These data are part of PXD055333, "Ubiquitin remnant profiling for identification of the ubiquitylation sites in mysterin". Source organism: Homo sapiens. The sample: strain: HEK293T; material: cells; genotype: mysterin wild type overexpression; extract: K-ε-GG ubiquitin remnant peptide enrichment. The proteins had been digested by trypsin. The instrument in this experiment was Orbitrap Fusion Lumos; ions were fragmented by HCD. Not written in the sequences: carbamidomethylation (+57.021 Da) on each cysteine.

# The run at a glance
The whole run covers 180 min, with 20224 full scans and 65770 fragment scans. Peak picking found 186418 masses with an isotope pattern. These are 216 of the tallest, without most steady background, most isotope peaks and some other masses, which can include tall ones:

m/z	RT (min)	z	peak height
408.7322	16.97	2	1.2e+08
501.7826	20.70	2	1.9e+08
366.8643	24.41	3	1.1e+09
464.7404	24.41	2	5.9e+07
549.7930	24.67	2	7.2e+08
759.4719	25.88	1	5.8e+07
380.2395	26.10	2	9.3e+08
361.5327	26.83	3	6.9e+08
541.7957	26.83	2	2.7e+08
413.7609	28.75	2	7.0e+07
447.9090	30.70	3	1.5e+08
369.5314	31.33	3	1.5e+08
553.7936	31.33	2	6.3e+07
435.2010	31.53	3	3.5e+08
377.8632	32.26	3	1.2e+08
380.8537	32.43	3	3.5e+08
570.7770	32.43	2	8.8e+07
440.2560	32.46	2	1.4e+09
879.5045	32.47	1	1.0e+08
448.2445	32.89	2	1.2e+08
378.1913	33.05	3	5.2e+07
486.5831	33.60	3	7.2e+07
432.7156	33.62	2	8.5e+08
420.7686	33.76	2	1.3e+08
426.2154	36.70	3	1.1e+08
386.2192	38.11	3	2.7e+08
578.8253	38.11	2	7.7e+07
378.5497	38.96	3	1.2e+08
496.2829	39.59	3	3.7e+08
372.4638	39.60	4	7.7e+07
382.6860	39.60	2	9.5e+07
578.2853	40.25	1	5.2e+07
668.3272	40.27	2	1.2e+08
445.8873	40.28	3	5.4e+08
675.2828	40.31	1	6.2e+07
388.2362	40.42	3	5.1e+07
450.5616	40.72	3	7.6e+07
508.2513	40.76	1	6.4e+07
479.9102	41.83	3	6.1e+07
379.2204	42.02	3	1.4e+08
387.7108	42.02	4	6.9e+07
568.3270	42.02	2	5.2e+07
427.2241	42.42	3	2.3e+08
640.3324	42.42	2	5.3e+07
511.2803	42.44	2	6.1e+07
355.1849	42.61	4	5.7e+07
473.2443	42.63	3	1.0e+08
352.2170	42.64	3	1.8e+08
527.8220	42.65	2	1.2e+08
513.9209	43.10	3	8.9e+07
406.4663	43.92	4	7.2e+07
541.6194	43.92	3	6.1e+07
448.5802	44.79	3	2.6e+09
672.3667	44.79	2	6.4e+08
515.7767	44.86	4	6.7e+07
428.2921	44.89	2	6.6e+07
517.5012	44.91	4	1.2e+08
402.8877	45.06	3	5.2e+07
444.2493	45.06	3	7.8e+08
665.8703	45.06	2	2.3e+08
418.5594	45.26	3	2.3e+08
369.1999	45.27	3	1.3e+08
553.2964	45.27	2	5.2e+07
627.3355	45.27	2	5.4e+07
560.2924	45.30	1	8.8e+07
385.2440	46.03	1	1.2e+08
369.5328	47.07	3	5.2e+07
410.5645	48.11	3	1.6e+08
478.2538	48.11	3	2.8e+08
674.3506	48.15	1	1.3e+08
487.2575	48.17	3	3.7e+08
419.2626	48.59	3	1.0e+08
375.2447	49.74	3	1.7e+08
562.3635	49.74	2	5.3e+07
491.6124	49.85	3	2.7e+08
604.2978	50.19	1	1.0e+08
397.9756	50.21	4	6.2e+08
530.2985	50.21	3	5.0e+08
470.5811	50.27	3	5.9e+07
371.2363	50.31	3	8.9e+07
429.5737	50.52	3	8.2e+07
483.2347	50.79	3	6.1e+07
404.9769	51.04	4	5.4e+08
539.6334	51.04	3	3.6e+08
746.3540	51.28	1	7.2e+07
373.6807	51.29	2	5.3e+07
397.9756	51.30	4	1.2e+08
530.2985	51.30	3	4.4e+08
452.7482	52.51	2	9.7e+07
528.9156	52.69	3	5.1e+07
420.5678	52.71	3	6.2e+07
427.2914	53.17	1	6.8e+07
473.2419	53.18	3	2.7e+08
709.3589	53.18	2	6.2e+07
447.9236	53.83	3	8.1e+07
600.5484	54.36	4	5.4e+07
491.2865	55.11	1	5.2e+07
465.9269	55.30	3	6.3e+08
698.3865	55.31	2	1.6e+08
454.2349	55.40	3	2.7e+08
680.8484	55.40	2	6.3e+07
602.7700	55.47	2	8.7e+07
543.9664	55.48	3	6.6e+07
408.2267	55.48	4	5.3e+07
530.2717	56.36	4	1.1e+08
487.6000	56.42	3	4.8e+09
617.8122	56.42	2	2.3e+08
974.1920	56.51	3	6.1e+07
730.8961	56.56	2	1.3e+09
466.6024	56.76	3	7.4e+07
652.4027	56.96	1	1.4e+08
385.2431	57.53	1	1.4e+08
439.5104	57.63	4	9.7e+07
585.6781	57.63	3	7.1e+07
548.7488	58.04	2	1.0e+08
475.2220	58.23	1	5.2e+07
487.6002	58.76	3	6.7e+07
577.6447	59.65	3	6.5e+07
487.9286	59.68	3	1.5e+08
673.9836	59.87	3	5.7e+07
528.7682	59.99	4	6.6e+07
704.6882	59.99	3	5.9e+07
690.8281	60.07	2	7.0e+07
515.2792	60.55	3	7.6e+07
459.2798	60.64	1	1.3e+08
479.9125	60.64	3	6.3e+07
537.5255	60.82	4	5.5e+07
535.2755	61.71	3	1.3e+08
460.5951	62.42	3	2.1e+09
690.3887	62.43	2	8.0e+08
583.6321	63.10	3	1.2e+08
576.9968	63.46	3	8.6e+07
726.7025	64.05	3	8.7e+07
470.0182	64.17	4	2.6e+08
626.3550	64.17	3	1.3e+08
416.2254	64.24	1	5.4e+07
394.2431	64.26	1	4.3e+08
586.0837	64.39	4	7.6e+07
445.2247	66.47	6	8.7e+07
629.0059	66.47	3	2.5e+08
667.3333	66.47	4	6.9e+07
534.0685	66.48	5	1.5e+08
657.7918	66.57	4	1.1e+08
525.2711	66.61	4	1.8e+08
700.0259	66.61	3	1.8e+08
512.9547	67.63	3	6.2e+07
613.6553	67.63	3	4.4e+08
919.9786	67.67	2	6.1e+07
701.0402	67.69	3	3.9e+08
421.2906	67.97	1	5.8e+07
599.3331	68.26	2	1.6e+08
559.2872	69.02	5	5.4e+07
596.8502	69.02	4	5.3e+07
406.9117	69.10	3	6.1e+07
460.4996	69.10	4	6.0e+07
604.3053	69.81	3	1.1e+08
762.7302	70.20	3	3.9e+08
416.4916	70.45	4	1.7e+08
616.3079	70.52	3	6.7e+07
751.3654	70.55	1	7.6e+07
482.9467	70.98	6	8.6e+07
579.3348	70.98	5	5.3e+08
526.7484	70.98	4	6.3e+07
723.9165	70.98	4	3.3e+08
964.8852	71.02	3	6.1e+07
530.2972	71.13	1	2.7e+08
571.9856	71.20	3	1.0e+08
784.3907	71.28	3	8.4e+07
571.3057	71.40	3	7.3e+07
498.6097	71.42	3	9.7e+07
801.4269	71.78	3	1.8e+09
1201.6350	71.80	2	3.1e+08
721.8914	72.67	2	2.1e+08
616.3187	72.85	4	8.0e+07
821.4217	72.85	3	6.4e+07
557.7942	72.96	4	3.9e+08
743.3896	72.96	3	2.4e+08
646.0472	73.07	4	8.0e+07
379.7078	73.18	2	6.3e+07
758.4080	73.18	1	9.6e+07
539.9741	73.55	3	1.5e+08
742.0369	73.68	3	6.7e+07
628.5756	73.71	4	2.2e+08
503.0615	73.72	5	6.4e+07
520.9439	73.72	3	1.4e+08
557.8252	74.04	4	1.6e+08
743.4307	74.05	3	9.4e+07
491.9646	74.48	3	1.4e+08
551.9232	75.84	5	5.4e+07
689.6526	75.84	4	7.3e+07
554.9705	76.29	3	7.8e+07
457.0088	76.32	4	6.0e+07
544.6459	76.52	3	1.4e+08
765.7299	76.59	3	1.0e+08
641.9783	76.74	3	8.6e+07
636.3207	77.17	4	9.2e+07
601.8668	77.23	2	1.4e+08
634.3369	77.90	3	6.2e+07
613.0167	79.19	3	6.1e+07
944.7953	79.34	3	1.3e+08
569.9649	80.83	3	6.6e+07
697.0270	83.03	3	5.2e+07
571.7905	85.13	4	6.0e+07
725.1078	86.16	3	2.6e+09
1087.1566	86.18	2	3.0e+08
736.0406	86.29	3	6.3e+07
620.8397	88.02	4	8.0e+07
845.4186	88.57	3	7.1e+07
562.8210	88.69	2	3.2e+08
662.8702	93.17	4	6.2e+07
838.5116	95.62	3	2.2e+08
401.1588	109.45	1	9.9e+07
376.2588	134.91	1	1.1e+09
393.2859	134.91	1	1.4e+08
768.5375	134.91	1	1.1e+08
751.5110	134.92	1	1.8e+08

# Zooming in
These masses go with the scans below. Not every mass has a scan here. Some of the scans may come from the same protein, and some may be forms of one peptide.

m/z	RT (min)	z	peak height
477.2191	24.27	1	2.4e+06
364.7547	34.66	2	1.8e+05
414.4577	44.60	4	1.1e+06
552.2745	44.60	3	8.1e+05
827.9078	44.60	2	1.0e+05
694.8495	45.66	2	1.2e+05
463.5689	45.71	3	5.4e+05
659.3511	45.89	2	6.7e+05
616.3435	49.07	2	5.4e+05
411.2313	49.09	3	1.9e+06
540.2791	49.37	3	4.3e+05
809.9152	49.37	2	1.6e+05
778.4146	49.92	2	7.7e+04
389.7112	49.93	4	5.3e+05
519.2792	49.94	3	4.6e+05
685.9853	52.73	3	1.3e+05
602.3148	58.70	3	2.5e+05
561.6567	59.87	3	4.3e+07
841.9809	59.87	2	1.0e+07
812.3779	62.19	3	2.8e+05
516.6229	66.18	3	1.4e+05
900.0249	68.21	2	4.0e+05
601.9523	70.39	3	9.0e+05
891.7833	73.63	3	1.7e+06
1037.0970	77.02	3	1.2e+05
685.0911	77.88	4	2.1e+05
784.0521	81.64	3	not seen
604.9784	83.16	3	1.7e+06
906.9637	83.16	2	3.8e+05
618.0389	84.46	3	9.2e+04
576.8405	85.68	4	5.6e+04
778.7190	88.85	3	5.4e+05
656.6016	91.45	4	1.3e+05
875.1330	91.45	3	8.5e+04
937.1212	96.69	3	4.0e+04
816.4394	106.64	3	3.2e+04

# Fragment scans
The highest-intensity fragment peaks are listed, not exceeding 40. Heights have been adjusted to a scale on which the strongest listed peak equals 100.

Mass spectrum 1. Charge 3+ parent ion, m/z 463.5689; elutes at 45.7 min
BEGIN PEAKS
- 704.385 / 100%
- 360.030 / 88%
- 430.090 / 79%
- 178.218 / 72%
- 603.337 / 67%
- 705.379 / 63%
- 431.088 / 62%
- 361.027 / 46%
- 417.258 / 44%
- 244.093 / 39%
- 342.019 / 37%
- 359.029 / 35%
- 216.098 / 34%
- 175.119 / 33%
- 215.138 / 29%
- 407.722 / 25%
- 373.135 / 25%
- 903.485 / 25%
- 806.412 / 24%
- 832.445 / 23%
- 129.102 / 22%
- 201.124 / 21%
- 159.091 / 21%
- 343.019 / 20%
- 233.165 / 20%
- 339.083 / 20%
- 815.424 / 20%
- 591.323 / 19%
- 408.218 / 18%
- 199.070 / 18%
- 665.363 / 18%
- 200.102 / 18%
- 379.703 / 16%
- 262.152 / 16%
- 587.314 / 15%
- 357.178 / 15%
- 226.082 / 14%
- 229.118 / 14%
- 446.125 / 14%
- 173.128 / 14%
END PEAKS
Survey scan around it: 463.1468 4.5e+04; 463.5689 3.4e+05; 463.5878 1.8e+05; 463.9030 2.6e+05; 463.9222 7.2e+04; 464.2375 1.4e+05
Fragment assignments: {"159.091": "immonium W", "175.119": "y1", "216.098": "a2", "226.082": "b2-H2O", "244.093": "b2", "373.135": "b3", "407.722": "y5-H2O^2+", "417.258": "y2", "603.337": "y3", "704.385": "y4", "815.424": "y5-NH3", "832.445": "y5", "903.485": "y6"}
Likeliest peptide: NEELAQTWK(gg)R
Confidence: 99%

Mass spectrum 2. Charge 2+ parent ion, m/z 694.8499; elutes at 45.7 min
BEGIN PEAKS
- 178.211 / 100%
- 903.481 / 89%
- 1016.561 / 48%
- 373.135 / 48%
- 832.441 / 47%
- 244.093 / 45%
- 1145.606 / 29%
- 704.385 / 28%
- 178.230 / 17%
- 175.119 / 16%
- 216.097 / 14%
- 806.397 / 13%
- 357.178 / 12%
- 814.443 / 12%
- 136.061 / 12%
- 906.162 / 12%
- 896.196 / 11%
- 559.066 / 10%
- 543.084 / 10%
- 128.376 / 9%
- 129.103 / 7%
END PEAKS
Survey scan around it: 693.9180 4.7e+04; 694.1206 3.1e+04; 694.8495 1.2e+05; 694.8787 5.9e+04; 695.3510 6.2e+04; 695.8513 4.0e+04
The same neutral mass as scan 1, in a different charge state and at about the same time. The peaks in common include scan 1's b2, b3, y1, y4, y5 and y6.
Fragment assignments: {"175.119": "y1", "216.097": "a2", "244.093": "b2", "373.135": "b3", "704.385": "y4", "832.441": "y5", "903.481": "y6", "1016.561": "y7", "1145.606": "y8"}
Likeliest peptide: NEELAQTWK(gg)R
Confidence: 99%

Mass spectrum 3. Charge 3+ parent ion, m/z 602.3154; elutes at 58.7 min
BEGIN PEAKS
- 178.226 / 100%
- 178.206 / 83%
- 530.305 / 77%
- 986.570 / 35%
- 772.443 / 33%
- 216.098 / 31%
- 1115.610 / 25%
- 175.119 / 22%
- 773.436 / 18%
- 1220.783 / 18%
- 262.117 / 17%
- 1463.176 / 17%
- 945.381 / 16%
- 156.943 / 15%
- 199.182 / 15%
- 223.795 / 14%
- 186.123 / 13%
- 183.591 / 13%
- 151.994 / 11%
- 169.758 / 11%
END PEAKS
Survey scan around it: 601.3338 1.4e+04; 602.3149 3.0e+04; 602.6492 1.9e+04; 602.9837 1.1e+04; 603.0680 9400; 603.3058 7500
Fragment assignments: {"175.119": "y1", "216.098": "b2", "530.305": "y5", "772.443": "y6", "986.570": "y8", "1115.610": "y9"}
Likeliest peptide: TNNFNVETLK(gg)GQAVR
Confidence: 90%

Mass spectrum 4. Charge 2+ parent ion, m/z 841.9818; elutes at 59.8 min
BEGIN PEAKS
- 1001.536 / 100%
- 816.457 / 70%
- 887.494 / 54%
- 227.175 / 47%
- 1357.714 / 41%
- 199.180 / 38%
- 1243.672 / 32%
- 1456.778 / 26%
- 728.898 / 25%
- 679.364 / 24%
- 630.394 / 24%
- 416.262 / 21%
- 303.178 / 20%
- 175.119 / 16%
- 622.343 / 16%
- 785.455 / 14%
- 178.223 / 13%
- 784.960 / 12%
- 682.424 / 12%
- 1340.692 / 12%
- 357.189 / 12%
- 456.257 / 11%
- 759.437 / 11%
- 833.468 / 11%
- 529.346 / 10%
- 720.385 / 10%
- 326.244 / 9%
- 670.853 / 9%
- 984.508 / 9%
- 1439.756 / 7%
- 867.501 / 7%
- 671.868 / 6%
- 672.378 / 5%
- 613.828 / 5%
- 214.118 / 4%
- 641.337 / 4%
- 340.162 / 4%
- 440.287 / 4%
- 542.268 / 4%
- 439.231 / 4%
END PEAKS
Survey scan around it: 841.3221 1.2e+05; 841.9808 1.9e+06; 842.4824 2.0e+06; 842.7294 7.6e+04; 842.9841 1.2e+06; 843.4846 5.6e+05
Fragment assignments: {"175.119": "y1", "199.180": "a2", "214.118": "internal VN", "227.175": "b2", "303.178": "y2", "326.244": "b3", "357.189": "internal NK(gg)", "416.262": "y3", "440.287": "b4", "456.257": "internal VNK(gg)", "529.346": "y4", "542.268": "internal NK(gg)NA", "613.828": "y10-NH3^2+", "622.343": "y10^2+", "630.394": "y5", "670.853": "y11-NH3^2+", "679.364": "y11^2+", "682.424": "b5", "720.385": "y12-NH3^2+", "728.898": "y12^2+", "759.437": "y6", "816.457": "y7", "833.468": "parent-NH3^2+", "867.501": "b7", "887.494": "y8", "984.508": "y9-NH3", "1001.536": "y9", "1243.672": "y10", "1340.692": "y11-NH3", "1357.714": "y11", "1439.756": "y12-NH3", "1456.778": "y12"}
Likeliest peptide: LIVNK(gg)NAGETLLQR
Confidence: 99%

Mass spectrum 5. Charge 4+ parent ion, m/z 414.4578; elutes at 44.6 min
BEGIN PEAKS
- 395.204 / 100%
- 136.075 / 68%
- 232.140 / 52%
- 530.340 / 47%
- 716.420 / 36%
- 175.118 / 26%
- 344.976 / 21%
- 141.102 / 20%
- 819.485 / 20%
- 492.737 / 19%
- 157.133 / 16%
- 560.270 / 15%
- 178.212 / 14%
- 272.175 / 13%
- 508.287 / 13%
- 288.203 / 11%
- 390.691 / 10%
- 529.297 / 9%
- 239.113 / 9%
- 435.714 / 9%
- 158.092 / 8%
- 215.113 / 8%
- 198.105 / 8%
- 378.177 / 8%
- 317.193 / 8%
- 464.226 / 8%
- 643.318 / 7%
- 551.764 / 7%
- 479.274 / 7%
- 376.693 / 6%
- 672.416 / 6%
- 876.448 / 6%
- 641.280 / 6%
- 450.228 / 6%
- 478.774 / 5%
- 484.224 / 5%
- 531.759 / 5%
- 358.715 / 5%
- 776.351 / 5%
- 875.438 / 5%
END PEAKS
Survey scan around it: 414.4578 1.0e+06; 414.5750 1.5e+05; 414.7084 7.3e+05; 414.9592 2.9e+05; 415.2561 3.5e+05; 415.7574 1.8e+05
Fragment assignments: {"136.075": "immonium Y", "158.092": "y1-NH3", "175.118": "y1", "198.105": "y3^2+", "215.113": "y2-NH3", "232.140": "y2", "378.177": "y3-NH3", "390.691": "b6^2+", "395.204": "y3", "464.226": "b7^2+", "484.224": "b8-NH3^2+", "492.737": "b8^2+", "508.287": "y4", "643.318": "b5", "875.438": "y7"}
Likeliest peptide: K(gg)TGNQHFGYLYGR
Confidence: 99%

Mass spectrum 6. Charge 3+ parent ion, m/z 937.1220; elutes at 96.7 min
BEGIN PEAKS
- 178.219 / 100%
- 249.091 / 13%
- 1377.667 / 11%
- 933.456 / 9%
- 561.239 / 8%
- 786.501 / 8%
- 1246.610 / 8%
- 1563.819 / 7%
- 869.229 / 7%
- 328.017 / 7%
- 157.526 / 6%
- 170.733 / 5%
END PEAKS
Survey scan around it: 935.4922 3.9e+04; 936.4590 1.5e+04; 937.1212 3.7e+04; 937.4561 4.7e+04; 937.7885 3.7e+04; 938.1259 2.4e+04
Fragment assignments: {"249.091": "b2", "933.456": "y9", "1246.610": "y11", "1377.667": "y12"}
Likeliest peptide: M(ox)TLADDVTLDDLIMAK(gg)DDLSGADIK
Confidence: 60%

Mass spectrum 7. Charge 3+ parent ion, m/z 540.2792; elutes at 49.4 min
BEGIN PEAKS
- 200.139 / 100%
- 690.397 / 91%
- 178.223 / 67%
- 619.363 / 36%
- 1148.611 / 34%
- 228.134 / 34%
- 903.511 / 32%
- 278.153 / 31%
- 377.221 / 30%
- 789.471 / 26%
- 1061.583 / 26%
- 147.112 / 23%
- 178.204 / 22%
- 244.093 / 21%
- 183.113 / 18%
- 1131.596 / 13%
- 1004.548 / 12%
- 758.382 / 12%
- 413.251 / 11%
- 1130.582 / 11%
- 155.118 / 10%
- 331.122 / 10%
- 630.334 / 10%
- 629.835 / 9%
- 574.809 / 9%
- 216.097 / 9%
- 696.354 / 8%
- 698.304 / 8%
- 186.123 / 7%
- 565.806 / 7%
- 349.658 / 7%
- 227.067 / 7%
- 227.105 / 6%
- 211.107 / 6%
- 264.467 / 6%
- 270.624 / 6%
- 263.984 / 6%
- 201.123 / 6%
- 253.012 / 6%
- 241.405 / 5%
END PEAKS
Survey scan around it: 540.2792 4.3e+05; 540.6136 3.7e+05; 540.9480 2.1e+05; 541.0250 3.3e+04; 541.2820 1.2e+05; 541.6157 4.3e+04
Fragment assignments: {"147.112": "y1", "200.139": "a2", "211.107": "b2-NH3", "216.097": "internal QS", "228.134": "b2", "244.093": "internal DQ", "278.153": "y2", "377.221": "y3", "413.251": "internal VAK(gg)", "565.806": "y10-H2O^2+", "574.809": "y10^2+", "619.363": "y4", "629.835": "y11-H2O^2+", "630.334": "y11-NH3^2+", "690.397": "y5", "696.354": "y12^2+", "698.304": "b7-H2O", "789.471": "y6", "903.511": "y7", "1004.548": "y8", "1061.583": "y9", "1131.596": "y10-NH3", "1148.611": "y10"}
Likeliest peptide: NLDQSGTNVAK(gg)VMK
Confidence: 99%

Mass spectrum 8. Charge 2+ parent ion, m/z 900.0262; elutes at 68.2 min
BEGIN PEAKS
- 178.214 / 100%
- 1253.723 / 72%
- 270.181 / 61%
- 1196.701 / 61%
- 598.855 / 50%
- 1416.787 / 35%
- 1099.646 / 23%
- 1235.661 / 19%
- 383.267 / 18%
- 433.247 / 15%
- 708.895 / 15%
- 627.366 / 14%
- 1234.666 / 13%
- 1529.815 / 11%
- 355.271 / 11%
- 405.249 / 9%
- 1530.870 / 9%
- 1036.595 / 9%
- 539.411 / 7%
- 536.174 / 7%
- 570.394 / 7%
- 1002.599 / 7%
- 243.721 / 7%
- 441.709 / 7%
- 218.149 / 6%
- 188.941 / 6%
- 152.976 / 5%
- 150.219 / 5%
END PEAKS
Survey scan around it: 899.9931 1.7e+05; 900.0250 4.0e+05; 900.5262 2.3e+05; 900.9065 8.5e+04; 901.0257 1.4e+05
Fragment assignments: {"218.149": "y2", "270.181": "b3", "355.271": "a4", "383.267": "b4", "598.855": "y11^2+", "627.366": "y12^2+", "708.895": "y13^2+", "1002.599": "y9", "1099.646": "y10", "1196.701": "y11", "1253.723": "y12", "1416.787": "y13"}
Likeliest peptide: GVILYGPPGTGK(gg)TLLAK
Confidence: 75%
Other candidates: GVILYGPPGTGKTLLAK(gg) [15%]
These differ only in where the modification sits.

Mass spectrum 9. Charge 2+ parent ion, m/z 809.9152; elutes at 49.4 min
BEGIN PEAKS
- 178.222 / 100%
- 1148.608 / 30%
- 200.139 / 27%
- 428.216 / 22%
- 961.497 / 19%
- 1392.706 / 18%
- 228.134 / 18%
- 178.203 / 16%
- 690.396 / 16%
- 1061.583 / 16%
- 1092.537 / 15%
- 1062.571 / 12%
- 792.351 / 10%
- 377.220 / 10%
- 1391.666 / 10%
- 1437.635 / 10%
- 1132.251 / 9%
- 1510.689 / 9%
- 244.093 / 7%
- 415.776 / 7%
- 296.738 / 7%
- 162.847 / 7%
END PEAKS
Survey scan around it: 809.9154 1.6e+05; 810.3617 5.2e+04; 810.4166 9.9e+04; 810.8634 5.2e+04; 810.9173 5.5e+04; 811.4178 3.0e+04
Same neutral mass as scan 7, at another charge and at about the same time. Recurring here: scan 7's b2, y3, y5, y9 and y10.
Fragment assignments: {"200.139": "a2", "228.134": "b2", "377.220": "y3", "690.396": "y5", "1061.583": "y9", "1148.608": "y10"}
Likeliest peptide: NLDQSGTNVAK(gg)VMK
Confidence: 90%

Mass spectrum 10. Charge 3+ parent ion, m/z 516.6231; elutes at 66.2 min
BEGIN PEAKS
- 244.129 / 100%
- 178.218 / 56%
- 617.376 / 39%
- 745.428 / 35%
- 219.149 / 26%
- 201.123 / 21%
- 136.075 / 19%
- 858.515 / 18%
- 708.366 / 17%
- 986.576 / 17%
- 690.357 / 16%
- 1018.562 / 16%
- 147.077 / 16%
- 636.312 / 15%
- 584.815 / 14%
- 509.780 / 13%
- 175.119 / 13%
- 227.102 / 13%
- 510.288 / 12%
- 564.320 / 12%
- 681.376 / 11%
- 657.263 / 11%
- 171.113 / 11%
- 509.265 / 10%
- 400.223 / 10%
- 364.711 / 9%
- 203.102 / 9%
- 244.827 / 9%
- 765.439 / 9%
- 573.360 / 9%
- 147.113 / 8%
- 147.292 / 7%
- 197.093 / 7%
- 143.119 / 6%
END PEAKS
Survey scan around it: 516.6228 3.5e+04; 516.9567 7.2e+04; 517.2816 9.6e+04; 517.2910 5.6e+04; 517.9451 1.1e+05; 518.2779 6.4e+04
Fragment assignments: {"175.119": "y1", "219.149": "a2", "364.711": "y5-NH3^2+", "400.223": "y2-NH3", "617.376": "y4", "690.357": "b7", "745.428": "y5", "858.515": "y6", "986.576": "y8"}
Likeliest peptide: VFSDIGAIQSLK(gg)R
Confidence: 90%

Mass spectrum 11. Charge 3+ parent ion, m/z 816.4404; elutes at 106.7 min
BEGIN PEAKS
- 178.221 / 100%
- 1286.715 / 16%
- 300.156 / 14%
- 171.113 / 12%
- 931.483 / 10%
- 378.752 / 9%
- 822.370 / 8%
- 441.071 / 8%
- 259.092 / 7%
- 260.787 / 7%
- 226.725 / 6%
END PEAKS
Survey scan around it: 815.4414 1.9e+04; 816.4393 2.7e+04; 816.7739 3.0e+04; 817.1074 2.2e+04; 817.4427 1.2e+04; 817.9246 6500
Fragment assignments: {"171.113": "b2", "300.156": "b3", "931.483": "y8", "1286.715": "y10"}
Likeliest peptide: AVEIEELTYIIK(gg)QDINSLNK
Confidence: 60%

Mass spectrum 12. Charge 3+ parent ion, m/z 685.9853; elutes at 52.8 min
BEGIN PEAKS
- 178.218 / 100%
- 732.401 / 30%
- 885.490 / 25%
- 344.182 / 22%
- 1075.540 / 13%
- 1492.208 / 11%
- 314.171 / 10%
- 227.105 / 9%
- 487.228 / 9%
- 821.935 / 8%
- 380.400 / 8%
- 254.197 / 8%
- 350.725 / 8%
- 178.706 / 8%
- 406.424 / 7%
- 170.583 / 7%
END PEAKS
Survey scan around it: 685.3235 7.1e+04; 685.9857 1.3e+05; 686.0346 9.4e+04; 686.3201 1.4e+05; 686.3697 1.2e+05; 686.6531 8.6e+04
Fragment assignments: {"732.401": "y5", "1075.540": "y8"}
Likeliest peptide: VGMGSSYNGQDEVDIK(gg)SR
Confidence: 60%

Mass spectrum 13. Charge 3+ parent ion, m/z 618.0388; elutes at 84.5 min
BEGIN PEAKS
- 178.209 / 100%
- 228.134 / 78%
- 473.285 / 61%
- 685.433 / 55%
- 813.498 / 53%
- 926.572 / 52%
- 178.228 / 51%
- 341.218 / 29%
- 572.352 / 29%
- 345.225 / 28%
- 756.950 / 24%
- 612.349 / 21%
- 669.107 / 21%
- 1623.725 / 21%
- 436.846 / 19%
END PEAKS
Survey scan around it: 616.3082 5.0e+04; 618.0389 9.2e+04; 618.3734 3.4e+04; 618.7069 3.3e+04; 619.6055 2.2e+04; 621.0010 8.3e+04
Fragment assignments: {"228.134": "b2", "341.218": "b3", "345.225": "y3", "473.285": "y4", "572.352": "y5", "685.433": "y6", "813.498": "y7", "926.572": "y8"}
Likeliest peptide: LNLLETK(gg)LQLVQGIR
Confidence: 99%

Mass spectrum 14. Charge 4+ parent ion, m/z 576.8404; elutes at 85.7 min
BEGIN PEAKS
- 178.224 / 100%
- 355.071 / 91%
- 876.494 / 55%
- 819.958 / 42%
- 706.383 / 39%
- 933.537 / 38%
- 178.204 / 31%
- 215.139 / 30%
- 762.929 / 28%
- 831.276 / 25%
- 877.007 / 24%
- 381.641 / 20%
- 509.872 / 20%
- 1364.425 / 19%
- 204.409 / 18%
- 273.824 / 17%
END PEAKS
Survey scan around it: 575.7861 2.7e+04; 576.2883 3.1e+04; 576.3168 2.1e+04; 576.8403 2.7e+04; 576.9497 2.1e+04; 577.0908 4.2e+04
Fragment assignments: {"706.383": "y11^2+", "762.929": "y12^2+", "819.958": "y13^2+", "876.494": "y14^2+"}
Likeliest peptide: IGLGVILNLAK(gg)EREPVELAR
Confidence: 60%

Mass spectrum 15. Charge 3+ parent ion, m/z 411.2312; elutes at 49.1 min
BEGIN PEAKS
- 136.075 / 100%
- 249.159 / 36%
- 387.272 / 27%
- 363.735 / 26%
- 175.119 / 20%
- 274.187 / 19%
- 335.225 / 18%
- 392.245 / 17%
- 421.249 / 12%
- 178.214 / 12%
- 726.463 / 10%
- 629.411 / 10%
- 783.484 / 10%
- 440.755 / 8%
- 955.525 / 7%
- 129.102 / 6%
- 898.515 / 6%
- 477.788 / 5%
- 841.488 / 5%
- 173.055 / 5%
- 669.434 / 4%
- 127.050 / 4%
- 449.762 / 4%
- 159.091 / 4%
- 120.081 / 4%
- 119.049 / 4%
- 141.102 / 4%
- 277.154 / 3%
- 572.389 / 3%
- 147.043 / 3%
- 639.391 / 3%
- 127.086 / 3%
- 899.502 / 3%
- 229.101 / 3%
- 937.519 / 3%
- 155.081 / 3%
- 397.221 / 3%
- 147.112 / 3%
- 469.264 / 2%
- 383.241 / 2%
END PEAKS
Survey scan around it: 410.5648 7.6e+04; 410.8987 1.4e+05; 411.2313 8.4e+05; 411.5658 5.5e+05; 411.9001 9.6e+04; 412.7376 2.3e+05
Fragment assignments: {"127.086": "internal GP-CO", "136.075": "immonium Y", "155.081": "internal GP", "173.055": "internal GD", "175.119": "y1", "249.159": "a2", "274.187": "y2", "277.154": "b2", "363.735": "y5^2+", "387.272": "y3", "392.245": "y6^2+", "397.221": "internal GPK(gg)", "440.755": "y7-H2O^2+", "449.762": "y7^2+", "469.264": "y8-H2O^2+", "629.411": "y4", "726.463": "y5", "783.484": "y6", "898.515": "y7", "937.519": "y8-H2O", "955.525": "y8"}
Likeliest peptide: YLGDGPK(gg)LVR
Confidence: 99%

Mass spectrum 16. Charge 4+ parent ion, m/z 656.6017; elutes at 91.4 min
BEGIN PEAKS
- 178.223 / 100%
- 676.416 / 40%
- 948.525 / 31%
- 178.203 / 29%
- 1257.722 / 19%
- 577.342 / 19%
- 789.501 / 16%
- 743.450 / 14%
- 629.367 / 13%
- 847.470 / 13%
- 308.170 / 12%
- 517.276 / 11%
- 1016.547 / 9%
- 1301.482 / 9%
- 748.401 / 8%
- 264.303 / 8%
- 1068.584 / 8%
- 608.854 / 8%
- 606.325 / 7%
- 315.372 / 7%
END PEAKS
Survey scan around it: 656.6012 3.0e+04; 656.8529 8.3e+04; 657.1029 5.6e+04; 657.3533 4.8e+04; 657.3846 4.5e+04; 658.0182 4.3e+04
Fragment assignments: {"308.170": "b3", "577.342": "b6", "629.367": "y10^2+", "676.416": "b7", "748.401": "y5", "789.501": "b8", "847.470": "y6", "948.525": "y7", "1257.722": "y10"}
Likeliest peptide: VHAVIGVLMDDTDPLVTVMK(gg)VEK
Confidence: 85%

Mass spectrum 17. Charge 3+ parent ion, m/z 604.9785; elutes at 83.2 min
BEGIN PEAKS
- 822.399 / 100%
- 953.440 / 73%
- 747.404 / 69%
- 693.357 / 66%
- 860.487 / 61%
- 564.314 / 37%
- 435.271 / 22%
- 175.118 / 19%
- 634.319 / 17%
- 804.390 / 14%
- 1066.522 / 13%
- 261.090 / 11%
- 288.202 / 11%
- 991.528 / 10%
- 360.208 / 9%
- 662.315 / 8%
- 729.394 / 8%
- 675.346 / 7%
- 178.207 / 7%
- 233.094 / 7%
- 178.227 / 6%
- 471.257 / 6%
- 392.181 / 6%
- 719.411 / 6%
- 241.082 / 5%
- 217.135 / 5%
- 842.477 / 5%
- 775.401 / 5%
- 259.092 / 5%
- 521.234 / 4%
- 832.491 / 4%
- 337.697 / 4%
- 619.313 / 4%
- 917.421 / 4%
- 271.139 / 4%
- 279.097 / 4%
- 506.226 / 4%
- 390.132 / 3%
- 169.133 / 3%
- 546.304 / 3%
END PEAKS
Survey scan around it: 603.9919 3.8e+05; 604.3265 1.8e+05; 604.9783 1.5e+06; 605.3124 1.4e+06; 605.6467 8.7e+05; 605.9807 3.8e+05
Fragment assignments: {"175.118": "y1", "233.094": "internal ME-CO", "241.082": "internal EE-H2O", "259.092": "internal EE", "261.090": "internal ME", "279.097": "internal DY", "288.202": "y2", "390.132": "internal MEE", "392.181": "internal DYL", "435.271": "y3", "471.257": "b3", "521.234": "internal K(gg)DY", "546.304": "y4-H2O", "564.314": "y4", "634.319": "b4", "675.346": "y5-H2O", "693.357": "y5", "719.411": "a5", "729.394": "b5-H2O", "747.404": "b5", "804.390": "y6-H2O", "822.399": "y6", "832.491": "a6", "842.477": "b6-H2O", "860.487": "b6", "953.440": "y7", "991.528": "b7", "1066.522": "y8"}
Likeliest peptide: IK(gg)DYLLMEEEFIR
Confidence: 99%

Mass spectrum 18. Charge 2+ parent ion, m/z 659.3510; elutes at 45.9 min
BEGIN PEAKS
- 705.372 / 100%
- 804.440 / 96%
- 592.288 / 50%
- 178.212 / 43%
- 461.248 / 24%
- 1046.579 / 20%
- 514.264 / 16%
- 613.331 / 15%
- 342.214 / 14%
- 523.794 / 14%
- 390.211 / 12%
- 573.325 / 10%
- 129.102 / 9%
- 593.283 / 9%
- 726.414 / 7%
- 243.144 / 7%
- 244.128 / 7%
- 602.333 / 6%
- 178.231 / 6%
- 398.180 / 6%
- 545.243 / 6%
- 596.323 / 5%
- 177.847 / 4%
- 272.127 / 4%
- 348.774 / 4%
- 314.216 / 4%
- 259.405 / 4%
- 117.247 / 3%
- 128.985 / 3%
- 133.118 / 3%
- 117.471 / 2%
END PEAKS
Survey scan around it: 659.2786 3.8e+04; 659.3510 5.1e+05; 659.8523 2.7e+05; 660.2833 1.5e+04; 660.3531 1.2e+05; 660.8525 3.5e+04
Fragment assignments: {"244.128": "a3", "272.127": "b3", "342.214": "internal VK(gg)", "390.211": "y3", "461.248": "y4", "514.264": "b4", "523.794": "y8^2+", "573.325": "y9^2+", "592.288": "y5", "613.331": "b5", "705.372": "y6", "726.414": "b6", "804.440": "y7", "1046.579": "y8"}
Likeliest peptide: GDVK(gg)VIMATNR
Confidence: 99%

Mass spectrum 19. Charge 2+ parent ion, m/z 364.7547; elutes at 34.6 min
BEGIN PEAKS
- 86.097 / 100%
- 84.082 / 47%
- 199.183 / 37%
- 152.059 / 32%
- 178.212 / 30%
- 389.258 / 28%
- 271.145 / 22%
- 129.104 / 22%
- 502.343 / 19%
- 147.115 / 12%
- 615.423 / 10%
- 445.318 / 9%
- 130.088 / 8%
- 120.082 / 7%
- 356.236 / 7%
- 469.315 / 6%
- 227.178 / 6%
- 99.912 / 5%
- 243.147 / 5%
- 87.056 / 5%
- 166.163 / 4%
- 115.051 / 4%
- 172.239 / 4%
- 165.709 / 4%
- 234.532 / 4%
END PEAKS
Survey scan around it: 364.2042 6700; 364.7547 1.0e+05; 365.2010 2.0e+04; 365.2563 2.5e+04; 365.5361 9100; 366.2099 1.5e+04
Fragment assignments: none
Likeliest peptide: unassigned

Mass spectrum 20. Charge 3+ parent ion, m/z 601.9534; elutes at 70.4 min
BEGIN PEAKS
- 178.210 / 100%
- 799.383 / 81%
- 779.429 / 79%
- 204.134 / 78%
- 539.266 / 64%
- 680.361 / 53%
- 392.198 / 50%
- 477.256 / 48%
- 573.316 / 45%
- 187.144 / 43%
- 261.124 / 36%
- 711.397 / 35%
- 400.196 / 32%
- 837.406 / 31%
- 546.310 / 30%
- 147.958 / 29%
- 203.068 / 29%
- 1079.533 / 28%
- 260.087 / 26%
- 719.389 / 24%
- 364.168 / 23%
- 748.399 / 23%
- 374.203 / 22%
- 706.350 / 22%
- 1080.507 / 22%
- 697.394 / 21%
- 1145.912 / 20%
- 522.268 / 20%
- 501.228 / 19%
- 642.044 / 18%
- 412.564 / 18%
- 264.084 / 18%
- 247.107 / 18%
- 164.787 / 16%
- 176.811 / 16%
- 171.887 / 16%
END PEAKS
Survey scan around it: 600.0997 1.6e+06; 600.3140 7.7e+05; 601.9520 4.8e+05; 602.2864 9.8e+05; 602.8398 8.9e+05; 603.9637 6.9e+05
Fragment assignments: {"204.134": "y2", "364.168": "a3", "392.198": "y4", "400.196": "y7^2+", "539.266": "y5", "799.383": "y7"}
Likeliest peptide: MPYLK(gg)EEPYFGMGK
Confidence: 90%

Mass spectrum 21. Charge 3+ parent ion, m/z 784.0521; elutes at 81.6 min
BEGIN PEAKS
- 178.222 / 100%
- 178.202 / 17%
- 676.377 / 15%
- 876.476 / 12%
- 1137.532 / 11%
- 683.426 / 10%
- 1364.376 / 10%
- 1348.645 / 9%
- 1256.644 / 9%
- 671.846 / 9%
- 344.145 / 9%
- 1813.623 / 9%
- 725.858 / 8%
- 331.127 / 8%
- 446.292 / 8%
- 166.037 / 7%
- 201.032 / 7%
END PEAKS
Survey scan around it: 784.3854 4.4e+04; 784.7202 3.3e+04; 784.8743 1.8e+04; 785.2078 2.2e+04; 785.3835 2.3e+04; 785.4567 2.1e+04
Fragment assignments: {"344.145": "b3", "676.377": "y6", "876.476": "y8", "1137.532": "y10"}
Likeliest peptide: DDLSGADIK(gg)AICTEAGLM(ox)ALR
Confidence: 60%

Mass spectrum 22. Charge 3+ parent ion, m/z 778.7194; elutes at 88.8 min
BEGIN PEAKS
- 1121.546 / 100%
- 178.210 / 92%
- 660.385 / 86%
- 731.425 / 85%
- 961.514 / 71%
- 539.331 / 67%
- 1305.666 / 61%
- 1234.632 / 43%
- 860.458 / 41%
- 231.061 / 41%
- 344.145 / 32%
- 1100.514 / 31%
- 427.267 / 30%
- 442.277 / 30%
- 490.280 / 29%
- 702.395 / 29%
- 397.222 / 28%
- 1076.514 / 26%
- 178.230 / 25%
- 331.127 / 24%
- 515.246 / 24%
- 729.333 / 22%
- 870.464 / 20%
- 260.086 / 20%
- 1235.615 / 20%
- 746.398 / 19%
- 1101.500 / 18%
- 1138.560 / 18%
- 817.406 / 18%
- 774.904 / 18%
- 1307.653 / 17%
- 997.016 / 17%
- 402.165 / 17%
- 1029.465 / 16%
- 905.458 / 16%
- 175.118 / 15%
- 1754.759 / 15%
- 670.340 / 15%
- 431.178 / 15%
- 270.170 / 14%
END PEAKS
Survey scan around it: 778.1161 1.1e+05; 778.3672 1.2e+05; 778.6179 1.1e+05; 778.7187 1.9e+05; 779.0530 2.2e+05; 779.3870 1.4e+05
Fragment assignments: {"175.118": "y1", "231.061": "b2", "331.127": "internal SGAD", "344.145": "b3", "427.267": "internal IK(gg)A", "431.178": "b4", "490.280": "y4", "515.246": "b9^2+", "660.385": "y6", "729.333": "b13-NH3^2+", "731.425": "y7", "860.458": "y8", "961.514": "y9", "1100.514": "b10", "1121.546": "y10", "1234.632": "y11", "1305.666": "y12"}
Likeliest peptide: DDLSGADIK(gg)AICTEAGLMALR
Confidence: 99%

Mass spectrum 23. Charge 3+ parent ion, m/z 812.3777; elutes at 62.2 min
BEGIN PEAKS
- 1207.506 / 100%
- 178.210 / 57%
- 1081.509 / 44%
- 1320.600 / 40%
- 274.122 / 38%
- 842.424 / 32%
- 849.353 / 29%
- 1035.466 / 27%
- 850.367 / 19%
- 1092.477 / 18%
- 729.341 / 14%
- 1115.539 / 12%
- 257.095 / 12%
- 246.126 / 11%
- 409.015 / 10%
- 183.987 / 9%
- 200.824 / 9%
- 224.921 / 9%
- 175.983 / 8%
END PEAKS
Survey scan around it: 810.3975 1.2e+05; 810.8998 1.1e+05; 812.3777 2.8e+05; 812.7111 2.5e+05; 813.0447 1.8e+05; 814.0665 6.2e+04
Fragment assignments: {"246.126": "a2", "274.122": "b2", "729.341": "internal PK(gg)CTQ", "842.424": "internal PK(gg)CTQI", "849.353": "y7", "1035.466": "y9", "1081.509": "y18^2+", "1092.477": "y10", "1115.539": "b8", "1207.506": "y11", "1320.600": "y12"}
Likeliest peptide: LCPK(gg)CTQIIN(deam)GSVDVDTEDR
Confidence: 85%

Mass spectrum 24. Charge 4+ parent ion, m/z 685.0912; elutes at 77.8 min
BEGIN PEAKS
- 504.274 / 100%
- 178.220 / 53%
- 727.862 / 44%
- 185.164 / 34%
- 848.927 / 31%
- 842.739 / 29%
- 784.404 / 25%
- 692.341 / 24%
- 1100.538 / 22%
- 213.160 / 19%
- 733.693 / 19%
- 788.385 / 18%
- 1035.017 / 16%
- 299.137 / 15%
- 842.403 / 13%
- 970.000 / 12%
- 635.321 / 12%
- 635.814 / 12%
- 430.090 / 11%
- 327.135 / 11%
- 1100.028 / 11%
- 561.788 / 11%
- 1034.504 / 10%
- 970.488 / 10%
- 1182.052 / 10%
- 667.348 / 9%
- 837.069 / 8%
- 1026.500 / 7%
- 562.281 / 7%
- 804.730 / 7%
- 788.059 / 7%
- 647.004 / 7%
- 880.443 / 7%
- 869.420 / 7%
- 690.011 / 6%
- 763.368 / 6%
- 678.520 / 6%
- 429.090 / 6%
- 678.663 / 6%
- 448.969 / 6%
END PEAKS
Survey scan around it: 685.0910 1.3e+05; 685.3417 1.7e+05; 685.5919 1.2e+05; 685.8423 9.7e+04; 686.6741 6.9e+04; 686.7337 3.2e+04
Fragment assignments: {"185.164": "a2", "213.160": "b2", "299.137": "internal YY-CO", "327.135": "internal YY", "504.274": "y10^2+", "561.788": "y11^2+", "635.321": "y12^2+", "647.004": "y17^3+", "667.348": "y7", "690.011": "y18^3+", "692.341": "y13^2+", "727.862": "y14^2+", "733.693": "y19^3+", "784.404": "y15^2+", "842.403": "y21^3+", "842.739": "y21^3+ isotope", "848.927": "y16^2+", "970.000": "y17^2+", "1100.028": "y19^2+", "1100.538": "y19^2+ isotope"}
Likeliest peptide: VLYYMEK(gg)ELANFDPSRPGPPSGR
Confidence: 99%

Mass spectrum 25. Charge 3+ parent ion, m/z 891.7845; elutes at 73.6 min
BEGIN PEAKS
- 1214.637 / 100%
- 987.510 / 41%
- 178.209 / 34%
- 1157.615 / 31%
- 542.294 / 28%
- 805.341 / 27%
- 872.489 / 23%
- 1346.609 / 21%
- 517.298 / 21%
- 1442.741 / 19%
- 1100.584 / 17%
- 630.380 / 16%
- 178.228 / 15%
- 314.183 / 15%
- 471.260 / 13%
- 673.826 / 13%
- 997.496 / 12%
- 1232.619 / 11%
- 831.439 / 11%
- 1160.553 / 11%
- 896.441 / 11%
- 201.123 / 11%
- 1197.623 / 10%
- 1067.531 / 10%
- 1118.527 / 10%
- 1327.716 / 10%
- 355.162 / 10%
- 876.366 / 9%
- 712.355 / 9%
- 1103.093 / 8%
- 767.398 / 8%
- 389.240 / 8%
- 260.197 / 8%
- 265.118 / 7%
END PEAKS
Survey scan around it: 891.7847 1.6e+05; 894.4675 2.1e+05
Fragment assignments: {"201.123": "a2", "260.197": "y2", "265.118": "internal TY", "314.183": "internal K(gg)A", "355.162": "internal PQE", "389.240": "y3", "471.260": "b3", "517.298": "y4", "542.294": "b4", "630.380": "y5", "673.826": "b11^2+", "767.398": "b6", "872.489": "y7", "896.441": "b7", "987.510": "y8", "997.496": "b8", "1100.584": "y9", "1157.615": "y10", "1160.553": "b9", "1197.623": "y11-NH3", "1214.637": "y11", "1327.716": "y12", "1346.609": "b11", "1442.741": "y13"}
Likeliest peptide: VEK(gg)APQETYADIGGLDNQIQEIK
Confidence: 99%

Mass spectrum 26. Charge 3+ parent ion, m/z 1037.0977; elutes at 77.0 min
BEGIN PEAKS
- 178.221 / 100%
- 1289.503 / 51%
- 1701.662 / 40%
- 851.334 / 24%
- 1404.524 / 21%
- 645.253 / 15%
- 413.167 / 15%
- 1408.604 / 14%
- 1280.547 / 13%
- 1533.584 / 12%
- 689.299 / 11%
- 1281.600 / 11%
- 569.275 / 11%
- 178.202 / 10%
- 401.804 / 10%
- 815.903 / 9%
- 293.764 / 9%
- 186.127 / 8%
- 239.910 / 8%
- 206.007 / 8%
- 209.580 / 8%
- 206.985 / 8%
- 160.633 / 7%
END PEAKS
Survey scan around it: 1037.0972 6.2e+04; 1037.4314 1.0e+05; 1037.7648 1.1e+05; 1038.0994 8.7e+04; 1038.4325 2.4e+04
Fragment assignments: {"413.167": "internal PAED", "569.275": "y5", "645.253": "y11^2+", "689.299": "b5", "851.334": "y15^2+", "1280.547": "b10", "1289.503": "y11", "1404.524": "y12", "1408.604": "b11", "1533.584": "y13", "1701.662": "y15"}
Likeliest peptide: MEK(gg)GEPYMSIQPAEDPDDYDDGFSMK
Confidence: 90%

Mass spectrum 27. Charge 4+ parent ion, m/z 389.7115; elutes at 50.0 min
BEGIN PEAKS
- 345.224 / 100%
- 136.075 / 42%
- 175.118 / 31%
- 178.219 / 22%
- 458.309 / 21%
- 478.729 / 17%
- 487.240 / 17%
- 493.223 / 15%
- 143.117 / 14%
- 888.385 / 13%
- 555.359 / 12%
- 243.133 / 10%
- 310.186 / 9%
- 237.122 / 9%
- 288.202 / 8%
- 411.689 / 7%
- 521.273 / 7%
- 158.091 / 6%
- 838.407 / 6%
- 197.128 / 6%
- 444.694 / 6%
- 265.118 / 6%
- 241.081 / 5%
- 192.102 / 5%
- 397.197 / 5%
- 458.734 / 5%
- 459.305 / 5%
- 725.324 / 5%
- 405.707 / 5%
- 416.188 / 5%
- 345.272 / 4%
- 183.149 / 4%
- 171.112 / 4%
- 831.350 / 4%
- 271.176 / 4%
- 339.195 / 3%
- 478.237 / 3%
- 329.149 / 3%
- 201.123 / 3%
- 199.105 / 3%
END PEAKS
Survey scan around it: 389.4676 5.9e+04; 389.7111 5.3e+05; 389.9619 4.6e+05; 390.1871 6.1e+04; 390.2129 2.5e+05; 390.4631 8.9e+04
Fragment assignments: {"136.075": "immonium Y", "143.117": "internal LG-CO", "158.091": "y1-NH3", "171.112": "internal LG", "175.118": "y1", "237.122": "a2", "265.118": "b2", "271.176": "y2-NH3", "288.202": "y2", "345.224": "y3", "444.694": "b6^2+", "458.309": "y4", "555.359": "y5", "888.385": "b6"}
Likeliest peptide: YTEHK(gg)DIPLGIR
Confidence: 99%

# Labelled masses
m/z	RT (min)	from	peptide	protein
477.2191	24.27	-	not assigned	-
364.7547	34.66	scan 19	not assigned	-
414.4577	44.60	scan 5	K(gg)TGNQHFGYLYGR	NPLOC4
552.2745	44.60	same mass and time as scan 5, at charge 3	K(gg)TGNQHFGYLYGR	NPLOC4
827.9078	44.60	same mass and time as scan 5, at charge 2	K(gg)TGNQHFGYLYGR	NPLOC4
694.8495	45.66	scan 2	NEELAQTWK(gg)R	NPLOC4
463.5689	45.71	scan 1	NEELAQTWK(gg)R	NPLOC4
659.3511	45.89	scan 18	GDVK(gg)VIMATNR	PSMC1
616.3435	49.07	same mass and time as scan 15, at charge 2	YLGDGPK(gg)LVR	PSMC1
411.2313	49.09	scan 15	YLGDGPK(gg)LVR	PSMC1
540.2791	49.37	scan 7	NLDQSGTNVAK(gg)VMK	APOL2
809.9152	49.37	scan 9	NLDQSGTNVAK(gg)VMK	APOL2
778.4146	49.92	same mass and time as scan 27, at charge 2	YTEHK(gg)DIPLGIR	NPLOC4
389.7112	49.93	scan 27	YTEHK(gg)DIPLGIR	NPLOC4
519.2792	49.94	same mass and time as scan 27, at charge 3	YTEHK(gg)DIPLGIR	NPLOC4
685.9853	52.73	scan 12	VGMGSSYNGQDEVDIK(gg)SR (uncertain)	FTO, if the peptide is right
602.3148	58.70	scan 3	TNNFNVETLK(gg)GQAVR	GYS1 (or a close relative)
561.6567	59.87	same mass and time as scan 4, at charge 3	LIVNK(gg)NAGETLLQR	BCORL1 (or a close relative)
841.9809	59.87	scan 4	LIVNK(gg)NAGETLLQR	BCORL1 (or a close relative)
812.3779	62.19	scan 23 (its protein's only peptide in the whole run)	LCPK(gg)CTQIIN(deam)GSVDVDTEDR	ARL14EP (rests on one peptide)
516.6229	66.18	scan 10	VFSDIGAIQSLK(gg)R	SARM1
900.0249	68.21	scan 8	GVILYGPPGTGK(gg)TLLAK (site uncertain)	PSMC1
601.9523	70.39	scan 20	MPYLK(gg)EEPYFGMGK	FTO
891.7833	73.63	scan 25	VEK(gg)APQETYADIGGLDNQIQEIK	PSMC1
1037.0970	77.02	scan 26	MEK(gg)GEPYMSIQPAEDPDDYDDGFSMK	SMARCE1
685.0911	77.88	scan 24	VLYYMEK(gg)ELANFDPSRPGPPSGR	LSR
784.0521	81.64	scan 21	DDLSGADIK(gg)AICTEAGLM(ox)ALR (uncertain)	PSMC1, if the peptide is right
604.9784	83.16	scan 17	IK(gg)DYLLMEEEFIR	PSMC1
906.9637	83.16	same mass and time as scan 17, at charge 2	IK(gg)DYLLMEEEFIR	PSMC1
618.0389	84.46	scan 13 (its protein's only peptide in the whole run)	LNLLETK(gg)LQLVQGIR	PATL1 (rests on one peptide)
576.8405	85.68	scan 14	IGLGVILNLAK(gg)EREPVELAR (uncertain)	SARM1, if the peptide is right
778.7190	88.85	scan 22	DDLSGADIK(gg)AICTEAGLMALR	PSMC1
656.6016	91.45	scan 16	VHAVIGVLMDDTDPLVTVMK(gg)VEK	PSMC1
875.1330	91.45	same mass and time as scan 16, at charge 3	VHAVIGVLMDDTDPLVTVMK(gg)VEK	PSMC1
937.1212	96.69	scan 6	M(ox)TLADDVTLDDLIMAK(gg)DDLSGADIK (uncertain)	PSMC1, if the peptide is right
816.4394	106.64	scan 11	AVEIEELTYIIK(gg)QDINSLNK (uncertain)	STX5, if the peptide is right

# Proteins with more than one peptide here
- Scans 1, 2, 5 and 27: 3 peptides of Nuclear protein localization protein 4 homolog (NPLOC4, Q8TAT6). These scans cover residues 243-267 and 536-545 of its 608 residues.
- Scans 8, 15, 16, 17, 18, 22 and 25: 7 peptides of 26S proteasome regulatory subunit 4 (PSMC1, P62191). These scans cover residues 68-80, 156-198, 221-237, 259-268, 323-333 and 388-408 of its 440 residues. Scans 6 and 21 may belong here too.